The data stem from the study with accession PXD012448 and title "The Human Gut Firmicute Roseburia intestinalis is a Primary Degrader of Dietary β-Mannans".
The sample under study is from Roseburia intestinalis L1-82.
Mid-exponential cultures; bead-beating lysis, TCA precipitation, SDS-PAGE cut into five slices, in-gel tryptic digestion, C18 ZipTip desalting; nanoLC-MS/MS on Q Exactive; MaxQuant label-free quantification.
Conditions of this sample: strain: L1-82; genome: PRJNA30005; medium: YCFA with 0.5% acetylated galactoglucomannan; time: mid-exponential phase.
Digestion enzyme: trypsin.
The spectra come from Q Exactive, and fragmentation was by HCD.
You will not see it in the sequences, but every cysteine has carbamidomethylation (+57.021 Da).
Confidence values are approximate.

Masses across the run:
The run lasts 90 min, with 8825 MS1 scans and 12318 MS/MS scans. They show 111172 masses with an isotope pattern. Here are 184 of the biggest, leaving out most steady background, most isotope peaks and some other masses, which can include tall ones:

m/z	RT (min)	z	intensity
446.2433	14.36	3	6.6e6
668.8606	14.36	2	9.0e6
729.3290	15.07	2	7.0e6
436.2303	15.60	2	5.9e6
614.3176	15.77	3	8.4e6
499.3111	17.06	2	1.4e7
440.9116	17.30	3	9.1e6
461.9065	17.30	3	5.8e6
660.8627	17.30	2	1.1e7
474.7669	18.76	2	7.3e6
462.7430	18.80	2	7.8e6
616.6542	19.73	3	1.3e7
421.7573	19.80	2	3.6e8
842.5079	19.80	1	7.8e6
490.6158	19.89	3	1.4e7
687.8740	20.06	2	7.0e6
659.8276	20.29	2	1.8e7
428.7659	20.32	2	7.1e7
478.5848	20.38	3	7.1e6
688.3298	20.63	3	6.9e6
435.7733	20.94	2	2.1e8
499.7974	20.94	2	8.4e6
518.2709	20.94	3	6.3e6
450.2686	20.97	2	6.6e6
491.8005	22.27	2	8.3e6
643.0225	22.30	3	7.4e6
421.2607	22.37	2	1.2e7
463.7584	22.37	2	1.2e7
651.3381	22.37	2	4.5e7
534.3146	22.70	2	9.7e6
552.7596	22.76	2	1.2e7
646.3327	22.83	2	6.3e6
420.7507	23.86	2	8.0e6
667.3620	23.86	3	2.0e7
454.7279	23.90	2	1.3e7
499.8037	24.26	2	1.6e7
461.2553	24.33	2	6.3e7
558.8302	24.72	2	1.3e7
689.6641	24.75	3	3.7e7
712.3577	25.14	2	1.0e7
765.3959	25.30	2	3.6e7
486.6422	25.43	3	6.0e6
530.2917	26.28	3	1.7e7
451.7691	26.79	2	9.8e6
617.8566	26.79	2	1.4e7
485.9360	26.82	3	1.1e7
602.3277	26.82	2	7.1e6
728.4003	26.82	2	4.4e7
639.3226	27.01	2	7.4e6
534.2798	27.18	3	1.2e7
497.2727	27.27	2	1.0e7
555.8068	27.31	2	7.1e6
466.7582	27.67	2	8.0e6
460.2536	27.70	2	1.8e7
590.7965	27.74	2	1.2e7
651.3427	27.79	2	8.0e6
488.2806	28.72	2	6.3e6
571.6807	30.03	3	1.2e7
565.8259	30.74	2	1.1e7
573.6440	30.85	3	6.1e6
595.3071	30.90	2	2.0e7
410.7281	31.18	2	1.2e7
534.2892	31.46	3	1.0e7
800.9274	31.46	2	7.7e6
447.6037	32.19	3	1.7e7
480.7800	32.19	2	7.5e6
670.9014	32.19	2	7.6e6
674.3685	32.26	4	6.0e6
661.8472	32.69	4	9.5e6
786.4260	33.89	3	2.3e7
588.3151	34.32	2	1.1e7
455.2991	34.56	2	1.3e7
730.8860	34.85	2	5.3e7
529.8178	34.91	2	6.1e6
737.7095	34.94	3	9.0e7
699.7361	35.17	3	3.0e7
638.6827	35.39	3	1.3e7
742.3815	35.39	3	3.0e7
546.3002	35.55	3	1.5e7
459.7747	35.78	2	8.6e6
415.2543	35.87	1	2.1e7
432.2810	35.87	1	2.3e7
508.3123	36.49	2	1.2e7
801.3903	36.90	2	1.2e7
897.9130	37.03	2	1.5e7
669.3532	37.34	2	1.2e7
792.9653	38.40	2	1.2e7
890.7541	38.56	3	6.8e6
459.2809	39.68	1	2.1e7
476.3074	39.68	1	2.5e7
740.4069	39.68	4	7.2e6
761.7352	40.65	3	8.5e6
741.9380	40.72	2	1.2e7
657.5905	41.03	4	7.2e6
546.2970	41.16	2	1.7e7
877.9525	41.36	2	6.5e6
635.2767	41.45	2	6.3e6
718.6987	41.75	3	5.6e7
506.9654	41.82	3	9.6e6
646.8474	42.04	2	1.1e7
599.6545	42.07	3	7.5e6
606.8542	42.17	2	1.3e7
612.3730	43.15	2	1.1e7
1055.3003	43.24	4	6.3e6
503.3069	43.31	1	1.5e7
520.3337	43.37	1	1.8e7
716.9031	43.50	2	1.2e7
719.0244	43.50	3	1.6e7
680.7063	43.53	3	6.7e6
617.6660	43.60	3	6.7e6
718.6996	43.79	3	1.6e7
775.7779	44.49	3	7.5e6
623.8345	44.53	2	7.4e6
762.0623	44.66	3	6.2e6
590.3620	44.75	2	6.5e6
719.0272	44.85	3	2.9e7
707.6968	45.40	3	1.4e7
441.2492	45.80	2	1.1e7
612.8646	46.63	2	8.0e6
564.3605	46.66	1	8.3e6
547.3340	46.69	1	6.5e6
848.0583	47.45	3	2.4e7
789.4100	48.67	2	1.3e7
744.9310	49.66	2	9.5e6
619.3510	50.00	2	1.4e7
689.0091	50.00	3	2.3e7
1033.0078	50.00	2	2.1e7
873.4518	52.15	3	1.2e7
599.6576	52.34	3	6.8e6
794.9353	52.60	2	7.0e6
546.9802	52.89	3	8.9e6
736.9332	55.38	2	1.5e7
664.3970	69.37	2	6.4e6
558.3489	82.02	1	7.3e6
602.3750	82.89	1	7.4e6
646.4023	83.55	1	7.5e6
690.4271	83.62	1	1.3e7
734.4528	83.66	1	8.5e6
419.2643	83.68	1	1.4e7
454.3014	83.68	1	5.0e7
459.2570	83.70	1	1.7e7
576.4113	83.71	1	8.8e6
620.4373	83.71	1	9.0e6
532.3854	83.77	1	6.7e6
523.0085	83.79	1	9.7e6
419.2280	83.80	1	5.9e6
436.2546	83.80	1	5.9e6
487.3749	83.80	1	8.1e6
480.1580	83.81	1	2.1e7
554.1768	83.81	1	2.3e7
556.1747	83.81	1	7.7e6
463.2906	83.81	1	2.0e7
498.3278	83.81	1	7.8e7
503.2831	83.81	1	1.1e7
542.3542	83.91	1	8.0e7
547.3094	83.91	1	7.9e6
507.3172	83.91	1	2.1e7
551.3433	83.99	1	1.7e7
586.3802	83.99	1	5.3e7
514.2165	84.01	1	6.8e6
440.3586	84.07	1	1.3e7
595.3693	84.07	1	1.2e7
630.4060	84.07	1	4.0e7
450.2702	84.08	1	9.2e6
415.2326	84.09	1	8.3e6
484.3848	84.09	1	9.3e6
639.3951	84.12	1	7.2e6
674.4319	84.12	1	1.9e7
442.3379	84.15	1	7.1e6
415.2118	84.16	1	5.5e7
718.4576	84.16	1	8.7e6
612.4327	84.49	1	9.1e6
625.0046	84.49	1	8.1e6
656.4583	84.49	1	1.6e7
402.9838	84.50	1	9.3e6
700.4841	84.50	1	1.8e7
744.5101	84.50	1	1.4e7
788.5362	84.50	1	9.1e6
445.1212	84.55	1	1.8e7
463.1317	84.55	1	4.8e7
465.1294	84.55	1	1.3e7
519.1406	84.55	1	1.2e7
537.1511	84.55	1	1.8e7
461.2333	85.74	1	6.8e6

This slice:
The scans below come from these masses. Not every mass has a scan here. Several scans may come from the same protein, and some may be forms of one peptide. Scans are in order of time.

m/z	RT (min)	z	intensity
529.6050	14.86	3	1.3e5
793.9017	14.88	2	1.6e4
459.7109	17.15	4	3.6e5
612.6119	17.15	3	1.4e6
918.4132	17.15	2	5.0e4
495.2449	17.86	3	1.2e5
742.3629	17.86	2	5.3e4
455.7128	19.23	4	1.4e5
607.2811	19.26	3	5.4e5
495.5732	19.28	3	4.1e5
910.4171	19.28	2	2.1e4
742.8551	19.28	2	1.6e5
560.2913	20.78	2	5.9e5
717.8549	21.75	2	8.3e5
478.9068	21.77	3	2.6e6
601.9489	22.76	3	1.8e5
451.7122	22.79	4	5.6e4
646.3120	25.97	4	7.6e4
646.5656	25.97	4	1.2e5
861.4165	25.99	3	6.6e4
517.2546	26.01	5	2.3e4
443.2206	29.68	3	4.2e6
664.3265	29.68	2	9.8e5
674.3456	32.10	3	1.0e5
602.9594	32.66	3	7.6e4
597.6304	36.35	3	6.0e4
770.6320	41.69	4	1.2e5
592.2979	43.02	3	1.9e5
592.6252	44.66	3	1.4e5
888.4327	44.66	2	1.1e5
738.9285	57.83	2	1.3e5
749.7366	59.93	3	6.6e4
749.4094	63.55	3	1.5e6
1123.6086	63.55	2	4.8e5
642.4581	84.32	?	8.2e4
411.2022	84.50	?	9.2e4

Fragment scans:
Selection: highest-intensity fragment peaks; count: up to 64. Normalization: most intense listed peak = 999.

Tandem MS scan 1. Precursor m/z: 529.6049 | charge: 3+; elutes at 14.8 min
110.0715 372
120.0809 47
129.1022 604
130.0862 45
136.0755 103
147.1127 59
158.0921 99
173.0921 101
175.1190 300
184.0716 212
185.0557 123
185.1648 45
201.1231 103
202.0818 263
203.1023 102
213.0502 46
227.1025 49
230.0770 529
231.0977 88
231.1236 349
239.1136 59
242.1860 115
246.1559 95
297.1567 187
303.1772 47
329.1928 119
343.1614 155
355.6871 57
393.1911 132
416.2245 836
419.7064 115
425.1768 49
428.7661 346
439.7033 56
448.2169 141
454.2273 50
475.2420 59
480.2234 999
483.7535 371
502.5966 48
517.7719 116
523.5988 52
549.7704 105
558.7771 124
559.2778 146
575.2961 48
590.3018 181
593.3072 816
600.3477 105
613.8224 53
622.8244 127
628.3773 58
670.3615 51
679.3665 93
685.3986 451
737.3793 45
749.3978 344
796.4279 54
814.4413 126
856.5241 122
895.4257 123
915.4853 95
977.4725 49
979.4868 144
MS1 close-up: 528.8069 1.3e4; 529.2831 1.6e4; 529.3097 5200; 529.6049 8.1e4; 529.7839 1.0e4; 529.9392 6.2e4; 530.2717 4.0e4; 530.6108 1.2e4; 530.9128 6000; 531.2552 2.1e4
Candidates:
  NDLKHTEGVLSM[Oxidation]AR: 99%
Annotated peaks:
110.07 → imm(H)
158.09 → y1-NH3
175.12 → y1
201.12 → internal-LS
202.08 → a2
203.10 → internal-TE-CO
213.05 → b2-NH3
230.08 → b2
231.10 → internal-TE
239.11 → internal-HT
242.19 → internal-LK
246.16 → y2
297.16 → y5++
329.19 → y3-CH4SO
343.16 → b3
393.19 → y3
416.22 → y4-CH4SO
419.71 → b7++
425.18 → internal-HTEG
439.70 → b8-NH3++
448.22 → b8++
454.23 → b4-NH3
480.22 → y4
523.60 → prec-H2O+++
549.77 → y10-H2O++
558.78 → y10++
559.28 → y10++ isotope
575.30 → y5-H2O
590.30 → b5-H2O
593.31 → y5
613.82 → y11-H2O++
622.82 → y11++
628.38 → y6-CH4SO
670.36 → y12-H2O++
679.37 → y12++
685.40 → y7-CH4SO
749.40 → y7
814.44 → y8-CH4SO
895.43 → b8
915.49 → y9-CH4SO
977.47 → b9-NH3
979.49 → y9

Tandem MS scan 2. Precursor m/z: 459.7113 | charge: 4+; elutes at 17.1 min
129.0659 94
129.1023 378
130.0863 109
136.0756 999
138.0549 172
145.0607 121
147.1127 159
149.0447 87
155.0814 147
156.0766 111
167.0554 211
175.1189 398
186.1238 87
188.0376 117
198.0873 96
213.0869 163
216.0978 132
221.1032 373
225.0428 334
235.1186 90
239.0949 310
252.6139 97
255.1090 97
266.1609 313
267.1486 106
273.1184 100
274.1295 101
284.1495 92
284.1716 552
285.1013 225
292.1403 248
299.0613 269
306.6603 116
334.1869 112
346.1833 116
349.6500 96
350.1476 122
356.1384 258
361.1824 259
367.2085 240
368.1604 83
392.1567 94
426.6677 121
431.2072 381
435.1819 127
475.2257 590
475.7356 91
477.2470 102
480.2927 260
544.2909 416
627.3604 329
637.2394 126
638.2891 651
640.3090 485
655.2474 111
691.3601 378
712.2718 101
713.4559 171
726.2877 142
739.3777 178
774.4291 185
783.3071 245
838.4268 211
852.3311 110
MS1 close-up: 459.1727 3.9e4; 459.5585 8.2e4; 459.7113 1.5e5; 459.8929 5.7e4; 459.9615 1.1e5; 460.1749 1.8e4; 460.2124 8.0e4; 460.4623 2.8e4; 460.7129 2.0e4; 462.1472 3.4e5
Candidates:
  AM[Oxidation]HPDSAGSQFFIM[Oxidation]HK: 99%
Annotated peaks:
129.10 → y1-H2O
130.09 → y1-NH3
147.11 → y1
155.08 → b2-CH4SO
198.09 → internal-SAG-H2O
216.10 → internal-SAG
255.11 → internal-GSQ-H2O
266.16 → y2-H2O
267.15 → y2-NH3
273.12 → internal-GSQ
284.17 → y2
292.14 → b3-CH4SO
346.18 → y5++
350.15 → internal-HPD
356.14 → b3
367.21 → y3-CH4SO
392.16 → b8++
426.67 → b9-H2O++
431.21 → y3
435.18 → b4-H2O
480.29 → y4-CH4SO
544.29 → y4
627.36 → y5-CH4SO
637.24 → b6-H2O
655.25 → b6
691.36 → y5
726.29 → b7
774.43 → y6-CH4SO
783.31 → b8
838.43 → y6
852.33 → b9-H2O

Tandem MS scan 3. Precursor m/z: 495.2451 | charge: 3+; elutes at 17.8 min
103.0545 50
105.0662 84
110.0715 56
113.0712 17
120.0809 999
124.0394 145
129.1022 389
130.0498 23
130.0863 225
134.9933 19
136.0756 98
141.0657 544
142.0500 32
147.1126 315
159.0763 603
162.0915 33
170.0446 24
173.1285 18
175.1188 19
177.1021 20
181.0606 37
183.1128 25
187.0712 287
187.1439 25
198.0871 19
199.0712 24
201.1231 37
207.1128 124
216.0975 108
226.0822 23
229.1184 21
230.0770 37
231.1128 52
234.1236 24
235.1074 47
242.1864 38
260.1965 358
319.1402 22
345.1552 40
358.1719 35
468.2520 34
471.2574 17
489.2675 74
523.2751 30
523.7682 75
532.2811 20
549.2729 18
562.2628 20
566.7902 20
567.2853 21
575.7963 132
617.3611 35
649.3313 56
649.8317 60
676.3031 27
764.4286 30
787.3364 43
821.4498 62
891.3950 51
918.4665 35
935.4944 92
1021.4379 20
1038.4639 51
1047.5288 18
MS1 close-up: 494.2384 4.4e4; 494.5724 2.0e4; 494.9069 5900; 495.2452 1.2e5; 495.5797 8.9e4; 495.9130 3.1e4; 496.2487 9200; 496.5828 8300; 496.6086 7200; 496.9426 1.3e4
Candidates:
  GEFSQNGFKNDLK: 99%
Annotated peaks:
120.08 → imm(F)
129.10 → y1-H2O
130.09 → y1-NH3
147.11 → y1
159.08 → a2
187.07 → b2
198.09 → internal-SQ-H2O
201.12 → internal-DL-CO
207.11 → internal-FS-CO
216.10 → internal-SQ
229.12 → internal-DL
230.08 → internal-ND
235.11 → internal-FS
242.19 → y2-H2O
260.20 → y2
319.14 → internal-NGF
358.17 → internal-KND
468.25 → y8++
471.26 → y4-H2O
489.27 → y4
523.28 → y9-H2O++
523.77 → y9-NH3++
532.28 → y9++
566.79 → y10-H2O++
567.29 → y10-NH3++
575.80 → y10++
617.36 → y5
649.33 → y11++
649.83 → y11++ isotope
764.43 → y6
821.45 → y7
918.47 → y8-NH3
935.49 → y8

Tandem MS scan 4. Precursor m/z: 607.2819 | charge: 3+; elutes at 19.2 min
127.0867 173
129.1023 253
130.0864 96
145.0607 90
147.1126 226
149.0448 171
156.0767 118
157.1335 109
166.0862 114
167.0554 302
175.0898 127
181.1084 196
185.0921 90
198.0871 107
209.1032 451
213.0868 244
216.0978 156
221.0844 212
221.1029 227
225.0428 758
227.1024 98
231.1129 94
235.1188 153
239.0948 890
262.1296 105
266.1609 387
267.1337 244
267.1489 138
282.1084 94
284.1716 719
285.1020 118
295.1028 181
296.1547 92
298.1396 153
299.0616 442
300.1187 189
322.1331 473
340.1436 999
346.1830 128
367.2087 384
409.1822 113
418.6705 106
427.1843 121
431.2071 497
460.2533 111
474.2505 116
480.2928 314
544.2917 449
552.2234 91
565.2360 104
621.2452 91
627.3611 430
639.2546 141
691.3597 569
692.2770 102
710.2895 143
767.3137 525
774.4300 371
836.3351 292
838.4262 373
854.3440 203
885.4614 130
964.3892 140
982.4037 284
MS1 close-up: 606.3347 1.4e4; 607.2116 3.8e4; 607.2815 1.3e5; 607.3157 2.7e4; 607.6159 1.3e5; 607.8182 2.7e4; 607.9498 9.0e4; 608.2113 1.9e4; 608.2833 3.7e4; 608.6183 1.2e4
Compared with scan 2, this peptide measures about 15.99 Da lighter. The peaks in common include scan 2's y1, y2, y3, y4, y5, y5++ and y6. Shifted by that mass: scan 2's b3 to 340.14, b6 to 639.25, b7 to 710.29, b8 to 767.31.
Candidates:
  AMHPDSAGSQFFIM[Oxidation]HK: 99%
Annotated peaks:
129.10 → y1-H2O
130.09 → y1-NH3
145.06 → internal-GS
147.11 → y1
175.09 → a2
185.09 → internal-PD-CO
198.09 → internal-SQ-H2O
213.09 → internal-PD
216.10 → internal-SQ
235.12 → internal-HP
266.16 → y2-H2O
282.11 → internal-PDS-H2O
284.17 → y2
285.10 → internal-M[Oxidation]H
300.12 → internal-PDS
322.13 → b3-H2O
340.14 → b3
346.18 → y5++
367.21 → y3-CH4SO
418.67 → b9-H2O++
431.21 → y3
480.29 → y4-CH4SO
544.29 → y4
552.22 → b5
565.24 → b11++
621.25 → b6-H2O
627.36 → y5-CH4SO
639.25 → b6
691.36 → y5
692.28 → b7-H2O
710.29 → b7
767.31 → b8
774.43 → y6-CH4SO
836.34 → b9-H2O
838.43 → y6
854.34 → b9
964.39 → b10-H2O
982.40 → b10

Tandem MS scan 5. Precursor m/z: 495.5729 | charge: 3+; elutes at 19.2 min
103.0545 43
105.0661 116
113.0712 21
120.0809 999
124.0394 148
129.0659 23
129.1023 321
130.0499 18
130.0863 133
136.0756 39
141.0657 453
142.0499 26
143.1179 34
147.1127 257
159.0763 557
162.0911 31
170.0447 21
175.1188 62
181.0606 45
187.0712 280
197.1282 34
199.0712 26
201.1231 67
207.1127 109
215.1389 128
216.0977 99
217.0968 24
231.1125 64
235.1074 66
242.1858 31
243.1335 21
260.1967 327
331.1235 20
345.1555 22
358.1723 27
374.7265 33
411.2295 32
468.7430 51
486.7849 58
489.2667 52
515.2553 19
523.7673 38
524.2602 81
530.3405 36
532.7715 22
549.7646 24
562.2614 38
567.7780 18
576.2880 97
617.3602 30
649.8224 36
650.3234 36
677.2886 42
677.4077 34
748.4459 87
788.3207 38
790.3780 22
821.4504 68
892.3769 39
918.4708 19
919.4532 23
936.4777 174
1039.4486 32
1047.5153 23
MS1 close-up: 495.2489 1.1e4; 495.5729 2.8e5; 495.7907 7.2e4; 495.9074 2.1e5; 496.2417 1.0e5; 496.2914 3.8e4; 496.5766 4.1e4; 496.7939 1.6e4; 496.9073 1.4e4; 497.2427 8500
Against scan 3, this peptide measures about 0.98 Da heavier. Shared peaks include that scan's b2, y1, y2, y4, y5 and y7. Shifted by that mass, divided by the ion's charge: scan 3's y8 to 936.48, y8++ to 468.74, y9++ to 532.77, y10++ to 576.29, y11++ to 649.82.
Candidates:
  GEFSQN[Deamidated]GFKNDLK: 99%
Annotated peaks:
120.08 → imm(F)
129.10 → y1-H2O
130.09 → y1-NH3
147.11 → y1
159.08 → a2
187.07 → b2
207.11 → internal-FS-CO
216.10 → internal-SQ
217.10 → internal-FS-H2O
235.11 → internal-FS
242.19 → y2-H2O
260.20 → y2
331.12 → internal-SQN[Deamidated]
358.17 → internal-KND
411.23 → y7++
468.74 → y8++
489.27 → y4
523.77 → y9-H2O++
524.26 → y9-NH3++
532.77 → y9++
567.78 → y10-NH3++
576.29 → y10++
617.36 → y5
649.82 → y11++
650.32 → y11++ isotope
821.45 → y7
918.47 → y8-H2O
919.45 → y8-NH3
936.48 → y8
1047.52 → y9-NH3

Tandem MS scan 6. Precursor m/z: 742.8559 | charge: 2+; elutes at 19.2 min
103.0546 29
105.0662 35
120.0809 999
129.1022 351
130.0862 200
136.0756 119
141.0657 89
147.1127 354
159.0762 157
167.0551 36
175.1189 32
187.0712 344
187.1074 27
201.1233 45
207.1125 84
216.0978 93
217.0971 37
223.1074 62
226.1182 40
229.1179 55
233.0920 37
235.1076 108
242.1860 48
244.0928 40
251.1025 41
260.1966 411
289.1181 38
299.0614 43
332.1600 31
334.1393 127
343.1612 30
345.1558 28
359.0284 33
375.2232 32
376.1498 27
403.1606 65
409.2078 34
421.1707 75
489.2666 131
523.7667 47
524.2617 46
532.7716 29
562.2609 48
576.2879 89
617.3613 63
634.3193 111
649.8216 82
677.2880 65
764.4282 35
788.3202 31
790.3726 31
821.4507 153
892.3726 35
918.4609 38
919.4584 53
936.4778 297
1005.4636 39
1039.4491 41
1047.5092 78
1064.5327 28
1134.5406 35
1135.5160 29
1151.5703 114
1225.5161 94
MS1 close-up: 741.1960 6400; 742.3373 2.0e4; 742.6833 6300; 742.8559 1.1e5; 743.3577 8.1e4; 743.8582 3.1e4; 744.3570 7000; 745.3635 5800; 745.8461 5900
Same neutral mass as scan 5, at another charge and at about the same time. Shared peaks include scan 5's y2, y4, y5, y7, y8, y9++, y10++ and y11++.
Candidates:
  GEFSQN[Deamidated]GFKNDLK: 99%
Annotated peaks:
120.08 → imm(F)
129.10 → y1-H2O
130.09 → y1-NH3
147.11 → y1
159.08 → a2
187.07 → b2
201.12 → internal-DL-CO
207.11 → internal-FS-CO
216.10 → internal-SQ
217.10 → internal-FS-H2O
229.12 → internal-DL
235.11 → internal-FS
242.19 → y2-H2O
244.09 → internal-QN[Deamidated]
260.20 → y2
334.14 → b3
343.16 → internal-NDL
375.22 → y3
403.16 → b4-H2O
421.17 → b4
489.27 → y4
523.77 → y9-H2O++
524.26 → y9-NH3++
532.77 → y9++
576.29 → y10++
617.36 → y5
649.82 → y11++
764.43 → y6
821.45 → y7
918.46 → y8-H2O
919.46 → y8-NH3
936.48 → y8
1047.51 → y9-NH3
1064.53 → y9
1134.54 → y10-NH3
1151.57 → y10
1225.52 → b11

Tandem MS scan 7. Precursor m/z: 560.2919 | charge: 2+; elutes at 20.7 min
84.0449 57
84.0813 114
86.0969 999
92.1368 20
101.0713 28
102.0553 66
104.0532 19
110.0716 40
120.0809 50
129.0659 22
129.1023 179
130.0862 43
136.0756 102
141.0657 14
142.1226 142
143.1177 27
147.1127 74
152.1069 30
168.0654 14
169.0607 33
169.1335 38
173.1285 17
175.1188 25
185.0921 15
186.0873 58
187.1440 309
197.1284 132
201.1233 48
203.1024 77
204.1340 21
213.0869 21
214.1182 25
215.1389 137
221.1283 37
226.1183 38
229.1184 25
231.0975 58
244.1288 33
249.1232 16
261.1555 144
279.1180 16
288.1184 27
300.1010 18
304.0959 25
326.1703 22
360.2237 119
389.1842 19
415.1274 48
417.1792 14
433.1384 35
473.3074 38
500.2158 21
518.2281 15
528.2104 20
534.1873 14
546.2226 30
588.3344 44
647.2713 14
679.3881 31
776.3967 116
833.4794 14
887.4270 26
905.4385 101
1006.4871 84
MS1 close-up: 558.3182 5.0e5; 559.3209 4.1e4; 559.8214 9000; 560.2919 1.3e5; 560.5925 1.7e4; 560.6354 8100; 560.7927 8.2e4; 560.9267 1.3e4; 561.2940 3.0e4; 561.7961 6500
Candidates:
  ITEGMDIVNK: 99%
Annotated peaks:
84.04 → imm(E-H2O)
84.08 → imm(K-NH3)
86.10 → imm(L/I)
102.06 → imm(E)
104.05 → imm(M)
129.10 → y1-H2O
130.09 → y1-NH3
147.11 → y1
187.14 → a2
197.13 → b2-H2O
201.12 → internal-DI-CO
203.10 → internal-TE-CO
213.09 → internal-TE-H2O
214.12 → internal-VN
215.14 → b2
229.12 → internal-DI
231.10 → internal-TE
244.13 → y2-NH3
261.16 → y2
288.12 → internal-TEG
304.10 → internal-GMD
326.17 → b3-H2O
360.22 → y3
417.18 → internal-GMDI
433.14 → internal-EGMD
473.31 → y4
588.33 → y5
647.27 → b6
776.40 → y7
887.43 → y8-H2O
905.44 → y8
1006.49 → y9

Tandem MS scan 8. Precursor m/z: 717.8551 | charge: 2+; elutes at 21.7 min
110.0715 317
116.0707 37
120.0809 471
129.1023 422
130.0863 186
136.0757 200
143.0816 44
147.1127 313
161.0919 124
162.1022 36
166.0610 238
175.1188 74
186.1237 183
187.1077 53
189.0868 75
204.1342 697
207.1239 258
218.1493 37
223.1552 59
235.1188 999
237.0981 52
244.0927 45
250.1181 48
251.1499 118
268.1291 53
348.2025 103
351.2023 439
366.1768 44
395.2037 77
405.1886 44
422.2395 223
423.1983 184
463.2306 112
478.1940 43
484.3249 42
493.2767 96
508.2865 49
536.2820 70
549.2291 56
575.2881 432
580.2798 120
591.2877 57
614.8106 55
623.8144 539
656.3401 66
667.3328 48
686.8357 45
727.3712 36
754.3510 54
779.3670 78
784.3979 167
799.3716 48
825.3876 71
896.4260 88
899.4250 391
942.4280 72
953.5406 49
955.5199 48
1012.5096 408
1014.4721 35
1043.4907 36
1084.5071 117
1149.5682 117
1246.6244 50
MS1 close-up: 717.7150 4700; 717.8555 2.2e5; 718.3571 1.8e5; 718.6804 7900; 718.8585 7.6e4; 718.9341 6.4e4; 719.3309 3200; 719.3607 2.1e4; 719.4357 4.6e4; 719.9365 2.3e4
Candidates:
  TSPHLDGAYAAFGK: 99%
Annotated peaks:
110.07 → imm(H)
120.08 → imm(F)
129.10 → y1-H2O
130.09 → y1-NH3
136.08 → imm(Y)
143.08 → internal-AA
147.11 → y1
161.09 → a2
186.12 → y2-H2O
187.11 → y2-NH3
189.09 → b2
204.13 → y2
207.12 → internal-PH-CO
223.16 → internal-HL-CO
235.12 → internal-PH
244.09 → internal-DGA
251.15 → internal-HL
268.13 → b3-H2O
348.20 → internal-PHL
351.20 → y3
366.18 → internal-HLD
395.20 → a4
405.19 → b4-H2O
422.24 → y4
423.20 → b4
463.23 → internal-PHLD
493.28 → y5
508.29 → a5
536.28 → b5
575.29 → y11++
591.29 → internal-PHLDGA
614.81 → y12-H2O++
623.81 → y12++
656.34 → y6
667.33 → y13++
727.37 → y7
779.37 → b8
784.40 → y8
899.43 → y9
942.43 → b9
1012.51 → y10
1084.51 → b11
1149.57 → y11
1246.62 → y12

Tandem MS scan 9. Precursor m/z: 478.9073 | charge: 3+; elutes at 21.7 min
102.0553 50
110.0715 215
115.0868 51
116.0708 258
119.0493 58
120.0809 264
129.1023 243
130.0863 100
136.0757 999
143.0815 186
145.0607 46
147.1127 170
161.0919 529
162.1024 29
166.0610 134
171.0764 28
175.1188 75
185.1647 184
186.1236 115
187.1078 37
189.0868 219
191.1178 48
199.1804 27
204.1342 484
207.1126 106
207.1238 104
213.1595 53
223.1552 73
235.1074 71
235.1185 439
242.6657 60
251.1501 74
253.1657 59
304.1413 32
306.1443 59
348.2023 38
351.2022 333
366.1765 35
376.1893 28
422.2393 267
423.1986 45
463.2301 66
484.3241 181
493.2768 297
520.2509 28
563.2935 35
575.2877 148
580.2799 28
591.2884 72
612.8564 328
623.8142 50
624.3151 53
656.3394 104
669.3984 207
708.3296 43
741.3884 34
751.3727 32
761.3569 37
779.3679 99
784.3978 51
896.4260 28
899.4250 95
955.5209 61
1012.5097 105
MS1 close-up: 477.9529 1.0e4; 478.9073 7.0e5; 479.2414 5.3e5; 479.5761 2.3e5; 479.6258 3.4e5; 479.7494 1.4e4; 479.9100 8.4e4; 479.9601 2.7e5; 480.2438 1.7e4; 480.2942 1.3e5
The same neutral mass as scan 8, at another charge and at about the same time. Recurring here: that scan's y4, y5, y6, y8, y9, y10, y11++ and y12++.
Candidates:
  TSPHLDGAYAAFGK: 99%
Annotated peaks:
110.07 → imm(H)
115.09 → internal-AA-CO
120.08 → imm(F)
129.10 → y1-H2O
130.09 → y1-NH3
136.08 → imm(Y)
143.08 → internal-AA
147.11 → y1
161.09 → a2
171.08 → b2-H2O
186.12 → y2-H2O
187.11 → y2-NH3
189.09 → b2
204.13 → y2
207.11 → internal-AY-CO
207.12 → internal-PH-CO
223.16 → internal-HL-CO
235.11 → internal-AY
235.12 → internal-PH
251.15 → internal-HL
306.14 → internal-AYA
348.20 → internal-PHL
351.20 → y3
366.18 → internal-HLD
422.24 → y4
423.20 → b4
463.23 → internal-PHLD
493.28 → y5
520.25 → internal-PHLDG
575.29 → y11++
591.29 → internal-PHLDGA
623.81 → y12++
624.32 → y12++ isotope
656.34 → y6
708.33 → b7
751.37 → a8
761.36 → b8-H2O
779.37 → b8
784.40 → y8
899.43 → y9
1012.51 → y10

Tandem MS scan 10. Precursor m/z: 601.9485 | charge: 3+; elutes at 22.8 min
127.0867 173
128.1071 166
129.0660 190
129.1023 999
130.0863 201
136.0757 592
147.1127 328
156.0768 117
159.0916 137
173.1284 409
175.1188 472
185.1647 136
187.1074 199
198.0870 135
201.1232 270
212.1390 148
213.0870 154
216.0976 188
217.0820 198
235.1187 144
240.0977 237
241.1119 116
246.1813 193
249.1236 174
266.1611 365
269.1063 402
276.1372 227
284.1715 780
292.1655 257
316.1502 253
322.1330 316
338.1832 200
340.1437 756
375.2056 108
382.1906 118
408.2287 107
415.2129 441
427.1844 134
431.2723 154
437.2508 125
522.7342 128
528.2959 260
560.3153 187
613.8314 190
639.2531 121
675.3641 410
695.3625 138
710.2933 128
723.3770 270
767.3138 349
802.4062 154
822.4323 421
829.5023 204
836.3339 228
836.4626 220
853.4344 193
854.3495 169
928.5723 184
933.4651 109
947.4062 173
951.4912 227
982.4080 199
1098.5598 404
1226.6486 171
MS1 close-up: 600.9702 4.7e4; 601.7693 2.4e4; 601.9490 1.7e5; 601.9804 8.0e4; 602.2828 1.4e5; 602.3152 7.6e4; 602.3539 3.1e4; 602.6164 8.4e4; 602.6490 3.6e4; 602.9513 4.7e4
Compared with scan 4, this peptide measures about 16.00 Da lighter. The peaks in common include that scan's b3, b6, b7, b8, b9, b10, y1 and y2. Moved by the same mass, divided by the ion's charge: scan 4's y3 to 415.21, y4 to 528.30, y5 to 675.36, y5++ to 338.18, y6 to 822.43.
Candidates:
  AMHPDSAGSQFFIMHK: 99%
Annotated peaks:
129.10 → y1-H2O
130.09 → y1-NH3
147.11 → y1
198.09 → internal-SAG-H2O
216.10 → internal-SAG
266.16 → y2-H2O
284.17 → y2
322.13 → b3-H2O
338.18 → y5++
340.14 → b3
382.19 → internal-IMH
408.23 → internal-FFI
415.21 → y3
528.30 → y4
639.25 → b6
675.36 → y5
710.29 → b7
767.31 → b8
822.43 → y6
836.33 → b9-H2O
854.35 → b9
933.47 → y7-NH3
982.41 → b10

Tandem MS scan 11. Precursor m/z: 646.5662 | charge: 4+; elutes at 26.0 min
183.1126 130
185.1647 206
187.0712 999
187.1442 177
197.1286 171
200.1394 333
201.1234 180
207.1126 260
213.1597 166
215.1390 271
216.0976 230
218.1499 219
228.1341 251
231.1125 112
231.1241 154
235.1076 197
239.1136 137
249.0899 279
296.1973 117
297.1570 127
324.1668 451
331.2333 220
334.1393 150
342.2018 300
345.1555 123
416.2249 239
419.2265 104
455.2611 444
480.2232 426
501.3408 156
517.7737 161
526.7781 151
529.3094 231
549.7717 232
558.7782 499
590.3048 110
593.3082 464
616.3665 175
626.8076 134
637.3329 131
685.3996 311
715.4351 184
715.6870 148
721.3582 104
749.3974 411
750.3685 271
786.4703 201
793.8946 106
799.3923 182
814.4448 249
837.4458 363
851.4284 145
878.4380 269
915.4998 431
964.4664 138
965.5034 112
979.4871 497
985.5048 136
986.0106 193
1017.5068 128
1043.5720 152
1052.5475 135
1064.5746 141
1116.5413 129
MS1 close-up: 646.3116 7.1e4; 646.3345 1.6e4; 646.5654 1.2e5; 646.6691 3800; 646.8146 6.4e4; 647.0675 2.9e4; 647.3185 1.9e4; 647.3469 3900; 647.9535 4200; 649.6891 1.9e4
Candidates:
  GEFSQN[Deamidated]GFKNDLKHTEGVLSM[Oxidation]AR with an M+1 precursor: 85%
Annotated peaks:
187.07 → b2
297.16 → y5++
334.14 → b3
416.22 → y4-CH4SO
480.22 → y4
526.78 → y10-CH4SO++
529.31 → y5-CH4SO
549.77 → y10-H2O++
558.78 → y10++
593.31 → y5
685.40 → y7-CH4SO
721.36 → y19+++
749.40 → y7
750.37 → y20+++
793.89 → y14++
799.39 → y21+++
814.44 → y8-CH4SO
878.44 → y8
979.49 → y9
985.50 → y18-CH4SO++
986.01 → y18-CH4SO++ isotope
1017.51 → y18++
1052.55 → y10-CH4SO
1116.54 → y10

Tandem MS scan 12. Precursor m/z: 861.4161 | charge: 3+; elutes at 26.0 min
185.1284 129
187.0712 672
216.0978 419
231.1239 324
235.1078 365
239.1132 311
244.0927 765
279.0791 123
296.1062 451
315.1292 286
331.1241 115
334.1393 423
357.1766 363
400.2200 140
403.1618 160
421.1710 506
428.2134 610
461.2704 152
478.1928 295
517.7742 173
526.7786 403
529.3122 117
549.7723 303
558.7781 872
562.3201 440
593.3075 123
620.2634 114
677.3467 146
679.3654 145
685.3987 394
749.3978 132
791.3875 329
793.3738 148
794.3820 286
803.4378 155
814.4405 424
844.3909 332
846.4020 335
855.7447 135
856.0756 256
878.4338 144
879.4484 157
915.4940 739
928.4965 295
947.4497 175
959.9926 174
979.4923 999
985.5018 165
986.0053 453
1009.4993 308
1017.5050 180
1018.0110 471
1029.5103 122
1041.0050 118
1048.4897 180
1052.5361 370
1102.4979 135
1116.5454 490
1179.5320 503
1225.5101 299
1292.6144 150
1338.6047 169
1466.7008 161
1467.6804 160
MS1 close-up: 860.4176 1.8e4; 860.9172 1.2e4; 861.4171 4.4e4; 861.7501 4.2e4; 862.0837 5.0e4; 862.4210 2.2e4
Relative to scan 1, the neutral mass is about 995.43 Da heavier. Shared peaks include that scan's y5, y7, y9, y10++ and y12++. Shifted by that mass: scan 1's b2 to 1225.51 (b11 here), b3 to 1338.60 (b12 here).
Candidates:
  GEFSQN[Deamidated]GFKNDLKHTEGVLSM[Oxidation]AR: 95%
Annotated peaks:
187.07 → b2
331.12 → internal-SQN[Deamidated]
334.14 → b3
403.16 → b4-H2O
421.17 → b4
478.19 → internal-FSQN[Deamidated]
526.78 → y10-CH4SO++
529.31 → y5-CH4SO
549.77 → y10-H2O++
558.78 → y10++
593.31 → y5
679.37 → y12++
685.40 → y7-CH4SO
749.40 → y7
793.37 → b14-H2O++
814.44 → y8-CH4SO
844.39 → b15-NH3++
855.74 → prec-NH3+++
856.08 → prec-NH3+++ isotope
878.43 → y8
915.49 → y9-CH4SO
959.99 → y17++
979.49 → y9
985.50 → y18-CH4SO++
1017.51 → y18++
1116.55 → y10
1225.51 → b11
1338.60 → b12
1466.70 → b13

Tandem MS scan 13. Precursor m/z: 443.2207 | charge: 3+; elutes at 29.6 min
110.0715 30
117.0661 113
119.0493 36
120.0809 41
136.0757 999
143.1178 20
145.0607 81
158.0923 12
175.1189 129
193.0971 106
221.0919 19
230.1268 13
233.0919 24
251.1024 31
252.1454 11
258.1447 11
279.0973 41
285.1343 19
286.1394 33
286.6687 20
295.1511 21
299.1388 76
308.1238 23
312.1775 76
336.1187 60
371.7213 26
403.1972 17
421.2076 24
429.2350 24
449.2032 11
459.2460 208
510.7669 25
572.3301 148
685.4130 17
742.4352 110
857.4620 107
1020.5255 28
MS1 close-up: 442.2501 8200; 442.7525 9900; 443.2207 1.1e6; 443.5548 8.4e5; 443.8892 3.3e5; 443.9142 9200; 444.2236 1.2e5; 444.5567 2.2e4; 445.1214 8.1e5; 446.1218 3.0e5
Candidates:
  SGYYDGLIFHR: 99%
Annotated peaks:
110.07 → imm(H)
117.07 → a2
120.08 → imm(F)
136.08 → imm(Y)
145.06 → b2
158.09 → y1-NH3
175.12 → y1
193.10 → internal-GY-CO
221.09 → internal-GY
230.13 → y3++
251.10 → internal-YD-CO
279.10 → internal-YD
285.13 → internal-FH
286.14 → internal-DGL
286.67 → y4++
295.15 → y2-NH3
308.12 → b3
312.18 → y2
336.12 → internal-YDG
371.72 → y6++
429.24 → y7++
449.20 → internal-YDGL
459.25 → y3
510.77 → y8++
572.33 → y4
685.41 → y5
742.44 → y6
857.46 → y7
1020.53 → y8

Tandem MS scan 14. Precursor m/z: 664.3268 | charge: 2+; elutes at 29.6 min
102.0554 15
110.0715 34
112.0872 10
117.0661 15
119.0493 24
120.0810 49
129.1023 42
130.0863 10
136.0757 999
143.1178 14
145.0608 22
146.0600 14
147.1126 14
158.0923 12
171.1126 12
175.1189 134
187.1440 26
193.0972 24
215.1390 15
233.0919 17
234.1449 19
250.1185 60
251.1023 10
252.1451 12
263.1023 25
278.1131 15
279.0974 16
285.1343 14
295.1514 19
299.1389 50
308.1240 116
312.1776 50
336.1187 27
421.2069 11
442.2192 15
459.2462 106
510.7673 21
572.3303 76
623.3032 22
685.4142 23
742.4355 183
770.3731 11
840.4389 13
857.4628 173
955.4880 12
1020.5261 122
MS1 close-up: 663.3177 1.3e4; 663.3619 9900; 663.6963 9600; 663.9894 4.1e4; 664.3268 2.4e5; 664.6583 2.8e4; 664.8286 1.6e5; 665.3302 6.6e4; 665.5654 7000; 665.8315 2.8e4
Same neutral mass as scan 13, in a different charge state and at about the same time. Shared peaks include that scan's y2, y3, y4, y5, y6, y7, y8 and y8++.
Candidates:
  SGYYDGLIFHR: 99%
Annotated peaks:
110.07 → imm(H)
112.09 → imm(R-NH3)
117.07 → a2
120.08 → imm(F)
136.08 → imm(Y)
143.12 → internal-GL-CO
145.06 → b2
158.09 → y1-NH3
171.11 → internal-GL
175.12 → y1
251.10 → internal-YD-CO
279.10 → internal-YD
285.13 → internal-FH
295.15 → y2-NH3
308.12 → b3
312.18 → y2
336.12 → internal-YDG
442.22 → y3-NH3
459.25 → y3
510.77 → y8++
572.33 → y4
685.41 → y5
742.44 → y6
840.44 → y7-NH3
857.46 → y7
1020.53 → y8

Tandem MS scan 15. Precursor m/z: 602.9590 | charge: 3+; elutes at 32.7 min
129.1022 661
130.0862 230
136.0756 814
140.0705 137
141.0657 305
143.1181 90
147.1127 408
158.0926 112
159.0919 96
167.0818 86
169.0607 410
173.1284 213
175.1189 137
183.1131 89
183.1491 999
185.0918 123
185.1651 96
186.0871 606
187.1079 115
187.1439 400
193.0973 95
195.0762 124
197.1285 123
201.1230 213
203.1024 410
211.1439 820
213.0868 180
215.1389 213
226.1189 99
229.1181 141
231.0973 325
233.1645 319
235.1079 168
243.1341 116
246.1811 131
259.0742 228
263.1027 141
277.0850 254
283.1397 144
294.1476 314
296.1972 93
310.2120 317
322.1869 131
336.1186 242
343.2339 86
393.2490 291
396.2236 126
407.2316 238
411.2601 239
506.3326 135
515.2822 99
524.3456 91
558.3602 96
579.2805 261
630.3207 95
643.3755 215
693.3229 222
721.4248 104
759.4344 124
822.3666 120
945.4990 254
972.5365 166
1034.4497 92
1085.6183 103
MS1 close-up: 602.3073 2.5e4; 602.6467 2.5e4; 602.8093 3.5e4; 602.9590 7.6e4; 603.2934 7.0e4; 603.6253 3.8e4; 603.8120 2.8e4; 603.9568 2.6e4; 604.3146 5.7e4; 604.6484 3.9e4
Candidates:
  ANPIVTIEM[Oxidation]ENGDIM[Oxidation]K: 99%
Annotated peaks:
129.10 → y1-H2O
130.09 → y1-NH3
147.11 → y1
158.09 → a2
169.06 → b2-NH3
186.09 → b2
283.14 → b3
294.15 → y2
310.21 → internal-PIV
343.23 → y3-CH4SO
396.22 → b4
407.23 → y3
411.26 → internal-PIVT
515.28 → y5-CH4SO
524.35 → internal-PIVTI
579.28 → y5
693.32 → y6
822.37 → y7
1034.45 → y9-CH4SO

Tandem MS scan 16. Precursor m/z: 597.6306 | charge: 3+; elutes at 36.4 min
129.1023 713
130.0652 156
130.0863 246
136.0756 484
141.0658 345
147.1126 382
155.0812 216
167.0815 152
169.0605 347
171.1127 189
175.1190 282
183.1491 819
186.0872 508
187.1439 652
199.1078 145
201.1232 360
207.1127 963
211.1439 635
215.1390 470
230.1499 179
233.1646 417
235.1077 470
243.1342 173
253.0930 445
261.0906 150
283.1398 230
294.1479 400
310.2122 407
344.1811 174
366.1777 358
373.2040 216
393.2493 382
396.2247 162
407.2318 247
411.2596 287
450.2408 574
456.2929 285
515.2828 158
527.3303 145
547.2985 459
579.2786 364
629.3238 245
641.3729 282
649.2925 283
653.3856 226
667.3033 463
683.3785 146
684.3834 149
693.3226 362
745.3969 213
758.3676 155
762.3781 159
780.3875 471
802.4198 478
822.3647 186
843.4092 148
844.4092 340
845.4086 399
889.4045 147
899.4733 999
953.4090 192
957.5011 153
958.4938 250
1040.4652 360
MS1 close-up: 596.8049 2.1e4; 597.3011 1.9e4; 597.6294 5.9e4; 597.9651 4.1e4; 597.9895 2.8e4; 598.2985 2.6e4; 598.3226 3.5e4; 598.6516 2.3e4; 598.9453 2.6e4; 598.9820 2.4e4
Against scan 15, this peptide measures about 15.99 Da lighter. Shared peaks include scan 15's b3, b4, y1, y2, y3, y5, y6 and y7.
Candidates:
  ANPIVTIEMENGDIM[Oxidation]K: 99%
Annotated peaks:
129.10 → y1-H2O
130.09 → y1-NH3
147.11 → y1
169.06 → b2-NH3
186.09 → b2
230.15 → y2-CH4SO
283.14 → b3
294.15 → y2
396.22 → b4
407.23 → y3
515.28 → y5-CH4SO
579.28 → y5
629.32 → y6-CH4SO
693.32 → y6
758.37 → y7-CH4SO
822.36 → y7
889.40 → y8-CH4SO
953.41 → y8
Probable second peptide in the scan: DHIATELIPGPTPQFR/3 at m/z 597.99, with y1 175.12, b2 253.09, b3 366.18, y4 547.30, b6 667.30, y6 745.40, b7 780.39, y7 802.42, y8 899.47

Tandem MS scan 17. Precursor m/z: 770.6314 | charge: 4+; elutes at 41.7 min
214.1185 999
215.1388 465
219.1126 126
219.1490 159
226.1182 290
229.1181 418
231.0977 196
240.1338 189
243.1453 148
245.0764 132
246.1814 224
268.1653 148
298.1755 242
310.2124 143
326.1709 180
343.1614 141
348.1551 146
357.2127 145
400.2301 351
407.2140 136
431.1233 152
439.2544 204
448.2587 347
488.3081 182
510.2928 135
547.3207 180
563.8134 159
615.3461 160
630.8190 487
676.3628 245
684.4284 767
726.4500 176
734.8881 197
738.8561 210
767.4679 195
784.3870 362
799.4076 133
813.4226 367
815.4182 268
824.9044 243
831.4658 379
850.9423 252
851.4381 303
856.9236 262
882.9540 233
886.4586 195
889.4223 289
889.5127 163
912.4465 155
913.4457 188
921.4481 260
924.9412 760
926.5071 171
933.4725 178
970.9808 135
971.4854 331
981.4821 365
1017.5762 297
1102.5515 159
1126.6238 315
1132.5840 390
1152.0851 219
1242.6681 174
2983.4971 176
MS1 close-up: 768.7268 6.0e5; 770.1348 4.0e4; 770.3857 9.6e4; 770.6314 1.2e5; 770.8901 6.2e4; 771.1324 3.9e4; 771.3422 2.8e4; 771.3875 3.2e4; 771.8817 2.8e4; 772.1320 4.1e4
Candidates:
  ITEGM[Oxidation]DIVNKIAETATDYSDRPLEPQR with an M+1 precursor: 90%
Annotated peaks:
215.14 → b2
326.17 → b3-H2O
400.23 → y3
439.25 → y7-H2O++
448.26 → y7++
630.82 → y10++
738.86 → y12++
824.90 → y14++
889.42 → y15++
912.45 → y24+++
924.94 → y16++
981.48 → y17++
1102.55 → y19++
1152.09 → y20++

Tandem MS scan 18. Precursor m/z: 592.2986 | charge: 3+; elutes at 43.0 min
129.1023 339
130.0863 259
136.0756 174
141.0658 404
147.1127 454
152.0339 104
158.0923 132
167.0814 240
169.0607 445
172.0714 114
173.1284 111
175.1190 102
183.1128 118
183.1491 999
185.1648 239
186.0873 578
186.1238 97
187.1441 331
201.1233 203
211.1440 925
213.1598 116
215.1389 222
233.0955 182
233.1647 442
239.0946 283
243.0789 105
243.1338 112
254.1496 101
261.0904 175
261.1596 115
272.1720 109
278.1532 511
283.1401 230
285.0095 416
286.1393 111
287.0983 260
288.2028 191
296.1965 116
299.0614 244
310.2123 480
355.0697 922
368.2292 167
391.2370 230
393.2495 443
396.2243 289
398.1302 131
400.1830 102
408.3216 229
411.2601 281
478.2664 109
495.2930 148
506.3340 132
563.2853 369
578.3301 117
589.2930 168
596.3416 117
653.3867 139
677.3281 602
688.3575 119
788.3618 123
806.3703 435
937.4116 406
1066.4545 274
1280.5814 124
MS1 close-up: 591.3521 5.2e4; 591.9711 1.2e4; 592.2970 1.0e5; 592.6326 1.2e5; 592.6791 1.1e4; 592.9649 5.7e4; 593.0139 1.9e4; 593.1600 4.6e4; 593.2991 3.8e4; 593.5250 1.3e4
Relative to scan 16, the neutral mass is about 16.00 Da lighter. The peaks in common include scan 16's b2, b3, b4 and y1. Shifted by that mass: scan 16's y2 to 278.15, y3 to 391.24, y5 to 563.29, y6 to 677.33, y7 to 806.37.
Candidates:
  ANPIVTIEMENGDIMK: 99%
Annotated peaks:
129.10 → y1-H2O
130.09 → y1-NH3
147.11 → y1
158.09 → a2
169.06 → b2-NH3
186.09 → b2
278.15 → y2
283.14 → b3
286.14 → internal-GDI
287.10 → internal-NGD
310.21 → internal-PIV
368.23 → a4
391.24 → y3
396.22 → b4
400.18 → internal-NGDI
411.26 → internal-PIVT
478.27 → b5-NH3
495.29 → b5
563.29 → y5
578.33 → b6-H2O
596.34 → b6
653.39 → internal-PIVTIE
677.33 → y6
788.36 → y7-H2O
806.37 → y7
937.41 → y8
1066.45 → y9
1280.58 → y11

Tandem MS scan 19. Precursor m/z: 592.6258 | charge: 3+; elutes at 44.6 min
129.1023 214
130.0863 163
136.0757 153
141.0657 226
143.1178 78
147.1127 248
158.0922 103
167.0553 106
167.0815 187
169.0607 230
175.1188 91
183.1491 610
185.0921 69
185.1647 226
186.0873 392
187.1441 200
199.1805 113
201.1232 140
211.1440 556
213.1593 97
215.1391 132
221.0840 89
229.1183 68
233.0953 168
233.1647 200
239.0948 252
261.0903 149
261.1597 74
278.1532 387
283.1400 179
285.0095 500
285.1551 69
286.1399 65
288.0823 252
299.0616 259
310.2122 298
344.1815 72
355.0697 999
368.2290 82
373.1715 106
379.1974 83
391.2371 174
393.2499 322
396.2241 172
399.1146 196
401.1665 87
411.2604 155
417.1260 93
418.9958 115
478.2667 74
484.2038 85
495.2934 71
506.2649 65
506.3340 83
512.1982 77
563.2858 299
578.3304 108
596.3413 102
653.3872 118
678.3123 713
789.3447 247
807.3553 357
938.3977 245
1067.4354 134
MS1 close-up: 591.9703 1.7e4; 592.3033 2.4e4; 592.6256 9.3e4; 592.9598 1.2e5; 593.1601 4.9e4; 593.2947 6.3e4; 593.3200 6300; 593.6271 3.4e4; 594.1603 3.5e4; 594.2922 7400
Against scan 18, this peptide measures about 0.98 Da heavier. The peaks in common include that scan's b3, b4, b5, b6, y1, y2, y3 and y5. Moved by the same mass: scan 18's y6 to 678.31, y7 to 807.36, y8 to 938.40, y9 to 1067.44.
Candidates:
  ANPIVTIEMEN[Deamidated]GDIMK: 99%
Annotated peaks:
129.10 → y1-H2O
130.09 → y1-NH3
147.11 → y1
158.09 → a2
169.06 → b2-NH3
186.09 → b2
278.15 → y2
283.14 → b3
286.14 → internal-GDI
288.08 → internal-N[Deamidated]GD
310.21 → internal-PIV
344.18 → internal-TIE
368.23 → a4
379.20 → b4-NH3
391.24 → y3
396.22 → b4
401.17 → internal-N[Deamidated]GDI
411.26 → internal-PIVT
417.13 → internal-EN[Deamidated]GD
478.27 → b5-NH3
495.29 → b5
506.26 → y4
563.29 → y5
578.33 → b6-H2O
596.34 → b6
653.39 → internal-PIVTIE
678.31 → y6
789.34 → y7-H2O
807.36 → y7
938.40 → y8
1067.44 → y9

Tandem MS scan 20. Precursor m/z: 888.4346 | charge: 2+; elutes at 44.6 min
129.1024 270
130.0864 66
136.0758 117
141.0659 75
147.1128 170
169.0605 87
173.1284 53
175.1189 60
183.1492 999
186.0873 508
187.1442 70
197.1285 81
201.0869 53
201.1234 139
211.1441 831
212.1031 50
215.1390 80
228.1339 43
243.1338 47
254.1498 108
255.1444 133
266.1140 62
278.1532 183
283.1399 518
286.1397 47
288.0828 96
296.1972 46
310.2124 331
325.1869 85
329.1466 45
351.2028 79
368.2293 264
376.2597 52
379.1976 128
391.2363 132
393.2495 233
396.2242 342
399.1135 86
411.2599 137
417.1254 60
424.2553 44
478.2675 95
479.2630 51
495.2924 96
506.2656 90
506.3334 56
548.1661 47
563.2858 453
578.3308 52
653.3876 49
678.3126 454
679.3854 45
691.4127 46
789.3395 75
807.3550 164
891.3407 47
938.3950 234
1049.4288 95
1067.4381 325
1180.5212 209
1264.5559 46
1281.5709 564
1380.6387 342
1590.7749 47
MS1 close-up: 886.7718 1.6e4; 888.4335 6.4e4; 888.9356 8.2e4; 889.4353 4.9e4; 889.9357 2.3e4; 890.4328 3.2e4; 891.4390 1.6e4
The same neutral mass as scan 19, in a different charge state and at about the same time. The peaks in common include that scan's y2, y3, y4, y5, y6, y7, y8 and y9.
Candidates:
  ANPIVTIEMEN[Deamidated]GDIMK: 99%
Annotated peaks:
129.10 → y1-H2O
130.09 → y1-NH3
147.11 → y1
169.06 → b2-NH3
173.13 → internal-VT-CO
183.15 → internal-PI-CO
186.09 → b2
187.14 → internal-TI-CO
197.13 → internal-TI-H2O
201.12 → internal-VT
211.14 → internal-PI
212.10 → internal-NP
215.14 → internal-TI
243.13 → internal-IE
255.14 → a3
266.11 → b3-NH3
278.15 → y2
283.14 → b3
286.14 → internal-GDI
288.08 → internal-N[Deamidated]GD
310.21 → internal-PIV
325.19 → internal-NPI
368.23 → a4
379.20 → b4-NH3
391.24 → y3
396.22 → b4
411.26 → internal-PIVT
417.13 → internal-EN[Deamidated]GD
424.26 → internal-NPIV
478.27 → b5-NH3
495.29 → b5
506.27 → y4
563.29 → y5
578.33 → b6-H2O
653.39 → internal-PIVTIE
678.31 → y6
691.41 → b7-H2O
789.34 → y7-H2O
807.36 → y7
938.40 → y8
1049.43 → y9-H2O
1067.44 → y9
1180.52 → y10
1281.57 → y11
1380.64 → y12
1590.77 → y14

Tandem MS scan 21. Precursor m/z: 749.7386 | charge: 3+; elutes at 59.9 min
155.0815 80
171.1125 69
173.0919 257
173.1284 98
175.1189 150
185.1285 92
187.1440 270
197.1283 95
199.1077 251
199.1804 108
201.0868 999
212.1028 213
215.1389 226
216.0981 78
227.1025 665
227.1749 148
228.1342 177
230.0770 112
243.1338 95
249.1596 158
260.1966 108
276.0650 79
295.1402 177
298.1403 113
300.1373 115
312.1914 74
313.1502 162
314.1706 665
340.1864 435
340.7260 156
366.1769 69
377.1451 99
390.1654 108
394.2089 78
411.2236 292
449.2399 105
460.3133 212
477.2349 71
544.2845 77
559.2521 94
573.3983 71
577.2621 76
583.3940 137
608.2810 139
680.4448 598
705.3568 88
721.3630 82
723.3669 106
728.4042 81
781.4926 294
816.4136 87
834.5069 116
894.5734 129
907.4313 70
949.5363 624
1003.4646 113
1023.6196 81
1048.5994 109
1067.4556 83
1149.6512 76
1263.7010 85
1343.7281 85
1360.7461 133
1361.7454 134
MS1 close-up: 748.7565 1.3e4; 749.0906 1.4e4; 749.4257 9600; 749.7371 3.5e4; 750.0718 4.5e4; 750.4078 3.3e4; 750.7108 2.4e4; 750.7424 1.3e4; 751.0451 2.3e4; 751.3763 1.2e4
Candidates:
  AELYPEIAPNTVN[Deamidated]NFISLIK: 95%
Annotated peaks:
173.09 → a2
187.14 → y3++
201.09 → b2
260.20 → y2
295.14 → internal-PNT-H2O
313.15 → internal-PNT
314.17 → b3
340.19 → internal-PEI
377.15 → internal-N[Deamidated]NF
390.17 → internal-YPE
411.22 → internal-PEIA
449.24 → a4
460.31 → y4
477.23 → b4
573.40 → y5
816.41 → b7
834.51 → y7
949.54 → y8
1048.60 → y9
1149.65 → y10
1263.70 → y11
1343.73 → y12-NH3
1360.75 → y12
1361.75 → y12 isotope

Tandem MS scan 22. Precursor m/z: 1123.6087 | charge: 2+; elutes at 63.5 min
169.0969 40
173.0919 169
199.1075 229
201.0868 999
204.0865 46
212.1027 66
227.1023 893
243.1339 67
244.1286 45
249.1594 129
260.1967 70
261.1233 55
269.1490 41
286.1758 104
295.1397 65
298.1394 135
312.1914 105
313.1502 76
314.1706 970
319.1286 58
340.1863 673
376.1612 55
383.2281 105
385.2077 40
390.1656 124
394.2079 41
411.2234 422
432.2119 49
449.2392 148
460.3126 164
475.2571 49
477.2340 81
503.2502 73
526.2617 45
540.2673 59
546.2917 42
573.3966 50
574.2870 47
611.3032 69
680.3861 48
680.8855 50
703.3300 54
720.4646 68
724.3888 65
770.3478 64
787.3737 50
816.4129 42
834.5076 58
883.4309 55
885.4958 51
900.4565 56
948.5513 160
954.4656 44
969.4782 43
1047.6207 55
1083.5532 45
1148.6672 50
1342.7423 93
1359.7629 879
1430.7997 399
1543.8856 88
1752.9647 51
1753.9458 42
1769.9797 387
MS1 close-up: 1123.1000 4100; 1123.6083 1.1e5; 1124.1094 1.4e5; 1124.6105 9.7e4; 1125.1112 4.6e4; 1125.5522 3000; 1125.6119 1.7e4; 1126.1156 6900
Compared with scan 21, this peptide measures about 0.99 Da lighter. Recurring here: scan 21's b2, b3, b4, b7, y2, y4, y5 and y7. Moved by the same mass: that scan's y8 to 948.55, y9 to 1047.62, y10 to 1148.67, y12 to 1359.76.
Candidates:
  AELYPEIAPNTVNNFISLIK: 99%
Annotated peaks:
169.10 → internal-AP
173.09 → a2
199.11 → internal-PE-CO
201.09 → b2
212.10 → internal-PN
227.10 → internal-PE
243.13 → internal-EL
260.20 → y2
261.12 → internal-YP
286.18 → a3
295.14 → internal-PNT-H2O
313.15 → internal-PNT
314.17 → b3
340.19 → internal-PEI
376.16 → internal-NNF
390.17 → internal-YPE
411.22 → internal-PEIA
449.24 → a4
460.31 → y4
477.23 → b4
503.25 → internal-ELYP
526.26 → internal-PNTVN
546.29 → a5
573.40 → y5
574.29 → b5
680.39 → y12++
680.89 → y12++ isotope
703.33 → b6
720.46 → y6
816.41 → b7
834.51 → y7
885.50 → y16++
948.55 → y8
1047.62 → y9
1148.67 → y10
1342.74 → y12-NH3
1359.76 → y12
1430.80 → y13
1543.89 → y14
1752.96 → y16-NH3
1769.98 → y16

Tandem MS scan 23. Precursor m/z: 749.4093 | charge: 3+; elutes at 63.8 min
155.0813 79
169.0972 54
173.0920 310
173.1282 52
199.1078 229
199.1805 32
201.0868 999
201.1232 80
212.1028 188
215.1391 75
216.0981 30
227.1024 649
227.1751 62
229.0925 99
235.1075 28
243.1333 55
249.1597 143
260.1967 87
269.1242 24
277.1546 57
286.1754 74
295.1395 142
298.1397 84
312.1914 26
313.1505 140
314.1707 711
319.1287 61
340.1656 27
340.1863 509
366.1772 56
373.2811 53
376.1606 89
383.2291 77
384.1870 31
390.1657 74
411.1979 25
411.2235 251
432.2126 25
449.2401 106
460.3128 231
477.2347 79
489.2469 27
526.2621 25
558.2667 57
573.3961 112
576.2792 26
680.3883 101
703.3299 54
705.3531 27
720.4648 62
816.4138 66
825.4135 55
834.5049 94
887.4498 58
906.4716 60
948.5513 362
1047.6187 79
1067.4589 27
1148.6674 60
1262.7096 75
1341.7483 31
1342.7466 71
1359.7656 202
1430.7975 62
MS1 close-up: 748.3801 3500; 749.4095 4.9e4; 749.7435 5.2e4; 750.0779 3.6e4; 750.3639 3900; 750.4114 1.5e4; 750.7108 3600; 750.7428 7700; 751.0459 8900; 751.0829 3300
Same neutral mass as scan 22, at another charge and at about the same time. The peaks in common include scan 22's y6, y7, y8, y9, y10, y12, y12++ and y13.
Candidates:
  AELYPEIAPNTVNNFISLIK: 99%
Annotated peaks:
169.10 → internal-AP
173.09 → a2
173.13 → internal-TV-CO
199.11 → internal-PE-CO
199.18 → internal-LI-CO
201.09 → b2
201.12 → internal-TV
212.10 → internal-PN
215.14 → internal-EL-CO
216.10 → internal-NT
227.10 → internal-PE
227.18 → internal-LI
229.09 → internal-NN
243.13 → internal-EL
249.16 → internal-LY-CO
260.20 → y2
277.15 → internal-LY
286.18 → a3
295.14 → internal-PNT-H2O
313.15 → internal-PNT
314.17 → b3
340.19 → internal-PEI
373.28 → y3
376.16 → internal-NNF
384.19 → internal-APNT
390.17 → internal-YPE
411.22 → internal-PEIA
449.24 → a4
460.31 → y4
477.23 → b4
489.25 → internal-NNFI
526.26 → internal-PNTVN
573.40 → y5
680.39 → y12++
703.33 → b6
720.46 → y6
816.41 → b7
834.50 → y7
887.45 → b8
948.55 → y8
1047.62 → y9
1148.67 → y10
1262.71 → y11
1341.75 → y12-H2O
1342.75 → y12-NH3
1359.77 → y12
1430.80 → y13

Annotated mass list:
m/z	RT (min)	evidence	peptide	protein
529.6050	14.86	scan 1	NDLKHTEGVLSM[Oxidation]AR	ppiB
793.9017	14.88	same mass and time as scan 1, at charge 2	NDLKHTEGVLSM[Oxidation]AR	ppiB
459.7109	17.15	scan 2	AM[Oxidation]HPDSAGSQFFIM[Oxidation]HK	ppiB
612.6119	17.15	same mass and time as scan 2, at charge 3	AM[Oxidation]HPDSAGSQFFIM[Oxidation]HK	ppiB
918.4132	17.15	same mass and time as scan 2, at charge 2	AM[Oxidation]HPDSAGSQFFIM[Oxidation]HK	ppiB
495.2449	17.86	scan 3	GEFSQNGFKNDLK	ppiB
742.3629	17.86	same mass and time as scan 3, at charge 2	GEFSQNGFKNDLK	ppiB
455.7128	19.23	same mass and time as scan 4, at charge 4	AMHPDSAGSQFFIM[Oxidation]HK	ppiB
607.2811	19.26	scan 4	AMHPDSAGSQFFIM[Oxidation]HK	ppiB
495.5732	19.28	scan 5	GEFSQN[Deamidated]GFKNDLK	ppiB
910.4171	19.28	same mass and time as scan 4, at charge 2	AMHPDSAGSQFFIM[Oxidation]HK	ppiB
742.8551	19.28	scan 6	GEFSQN[Deamidated]GFKNDLK	ppiB
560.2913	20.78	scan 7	ITEGMDIVNK	ppiB
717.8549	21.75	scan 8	TSPHLDGAYAAFGK	ppiB
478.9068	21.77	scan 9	TSPHLDGAYAAFGK	ppiB
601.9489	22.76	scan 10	AMHPDSAGSQFFIMHK	ppiB
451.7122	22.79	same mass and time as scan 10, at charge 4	AMHPDSAGSQFFIMHK	ppiB
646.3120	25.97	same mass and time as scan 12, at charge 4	GEFSQN[Deamidated]GFKNDLKHTEGVLSM[Oxidation]AR	ppiB
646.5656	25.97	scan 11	GEFSQN[Deamidated]GFKNDLKHTEGVLSM[Oxidation]AR with an M+1 precursor	ppiB
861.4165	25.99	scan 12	GEFSQN[Deamidated]GFKNDLKHTEGVLSM[Oxidation]AR	ppiB
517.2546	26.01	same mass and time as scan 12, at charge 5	GEFSQN[Deamidated]GFKNDLKHTEGVLSM[Oxidation]AR	ppiB
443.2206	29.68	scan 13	SGYYDGLIFHR	ppiB
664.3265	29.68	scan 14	SGYYDGLIFHR	ppiB
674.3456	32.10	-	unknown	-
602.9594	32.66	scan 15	ANPIVTIEM[Oxidation]ENGDIM[Oxidation]K	ppiB
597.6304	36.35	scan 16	ANPIVTIEMENGDIM[Oxidation]K	ppiB
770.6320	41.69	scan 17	ITEGM[Oxidation]DIVNKIAETATDYSDRPLEPQR with an M+1 precursor	ppiB
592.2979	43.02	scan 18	ANPIVTIEMENGDIMK	ppiB
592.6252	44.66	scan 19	ANPIVTIEMEN[Deamidated]GDIMK	ppiB
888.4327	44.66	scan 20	ANPIVTIEMEN[Deamidated]GDIMK	ppiB
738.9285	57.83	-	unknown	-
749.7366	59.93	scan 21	AELYPEIAPNTVN[Deamidated]NFISLIK	ppiB
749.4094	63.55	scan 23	AELYPEIAPNTVNNFISLIK	ppiB
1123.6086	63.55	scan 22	AELYPEIAPNTVNNFISLIK	ppiB
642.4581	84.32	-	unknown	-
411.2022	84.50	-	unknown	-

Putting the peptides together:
- Scans 1, 2, 3, 4, 5, 6, 7, 8, 9, 10, 11, 12, 13, 14, 15, 16, 17, 18, 19, 20, 21, 22 and 23: 10 peptides of Peptidyl-prolyl cis-trans isomerase (ppiB, C7G6M5). These scans cover residues 2-48 and 74-153 of its 172 residues.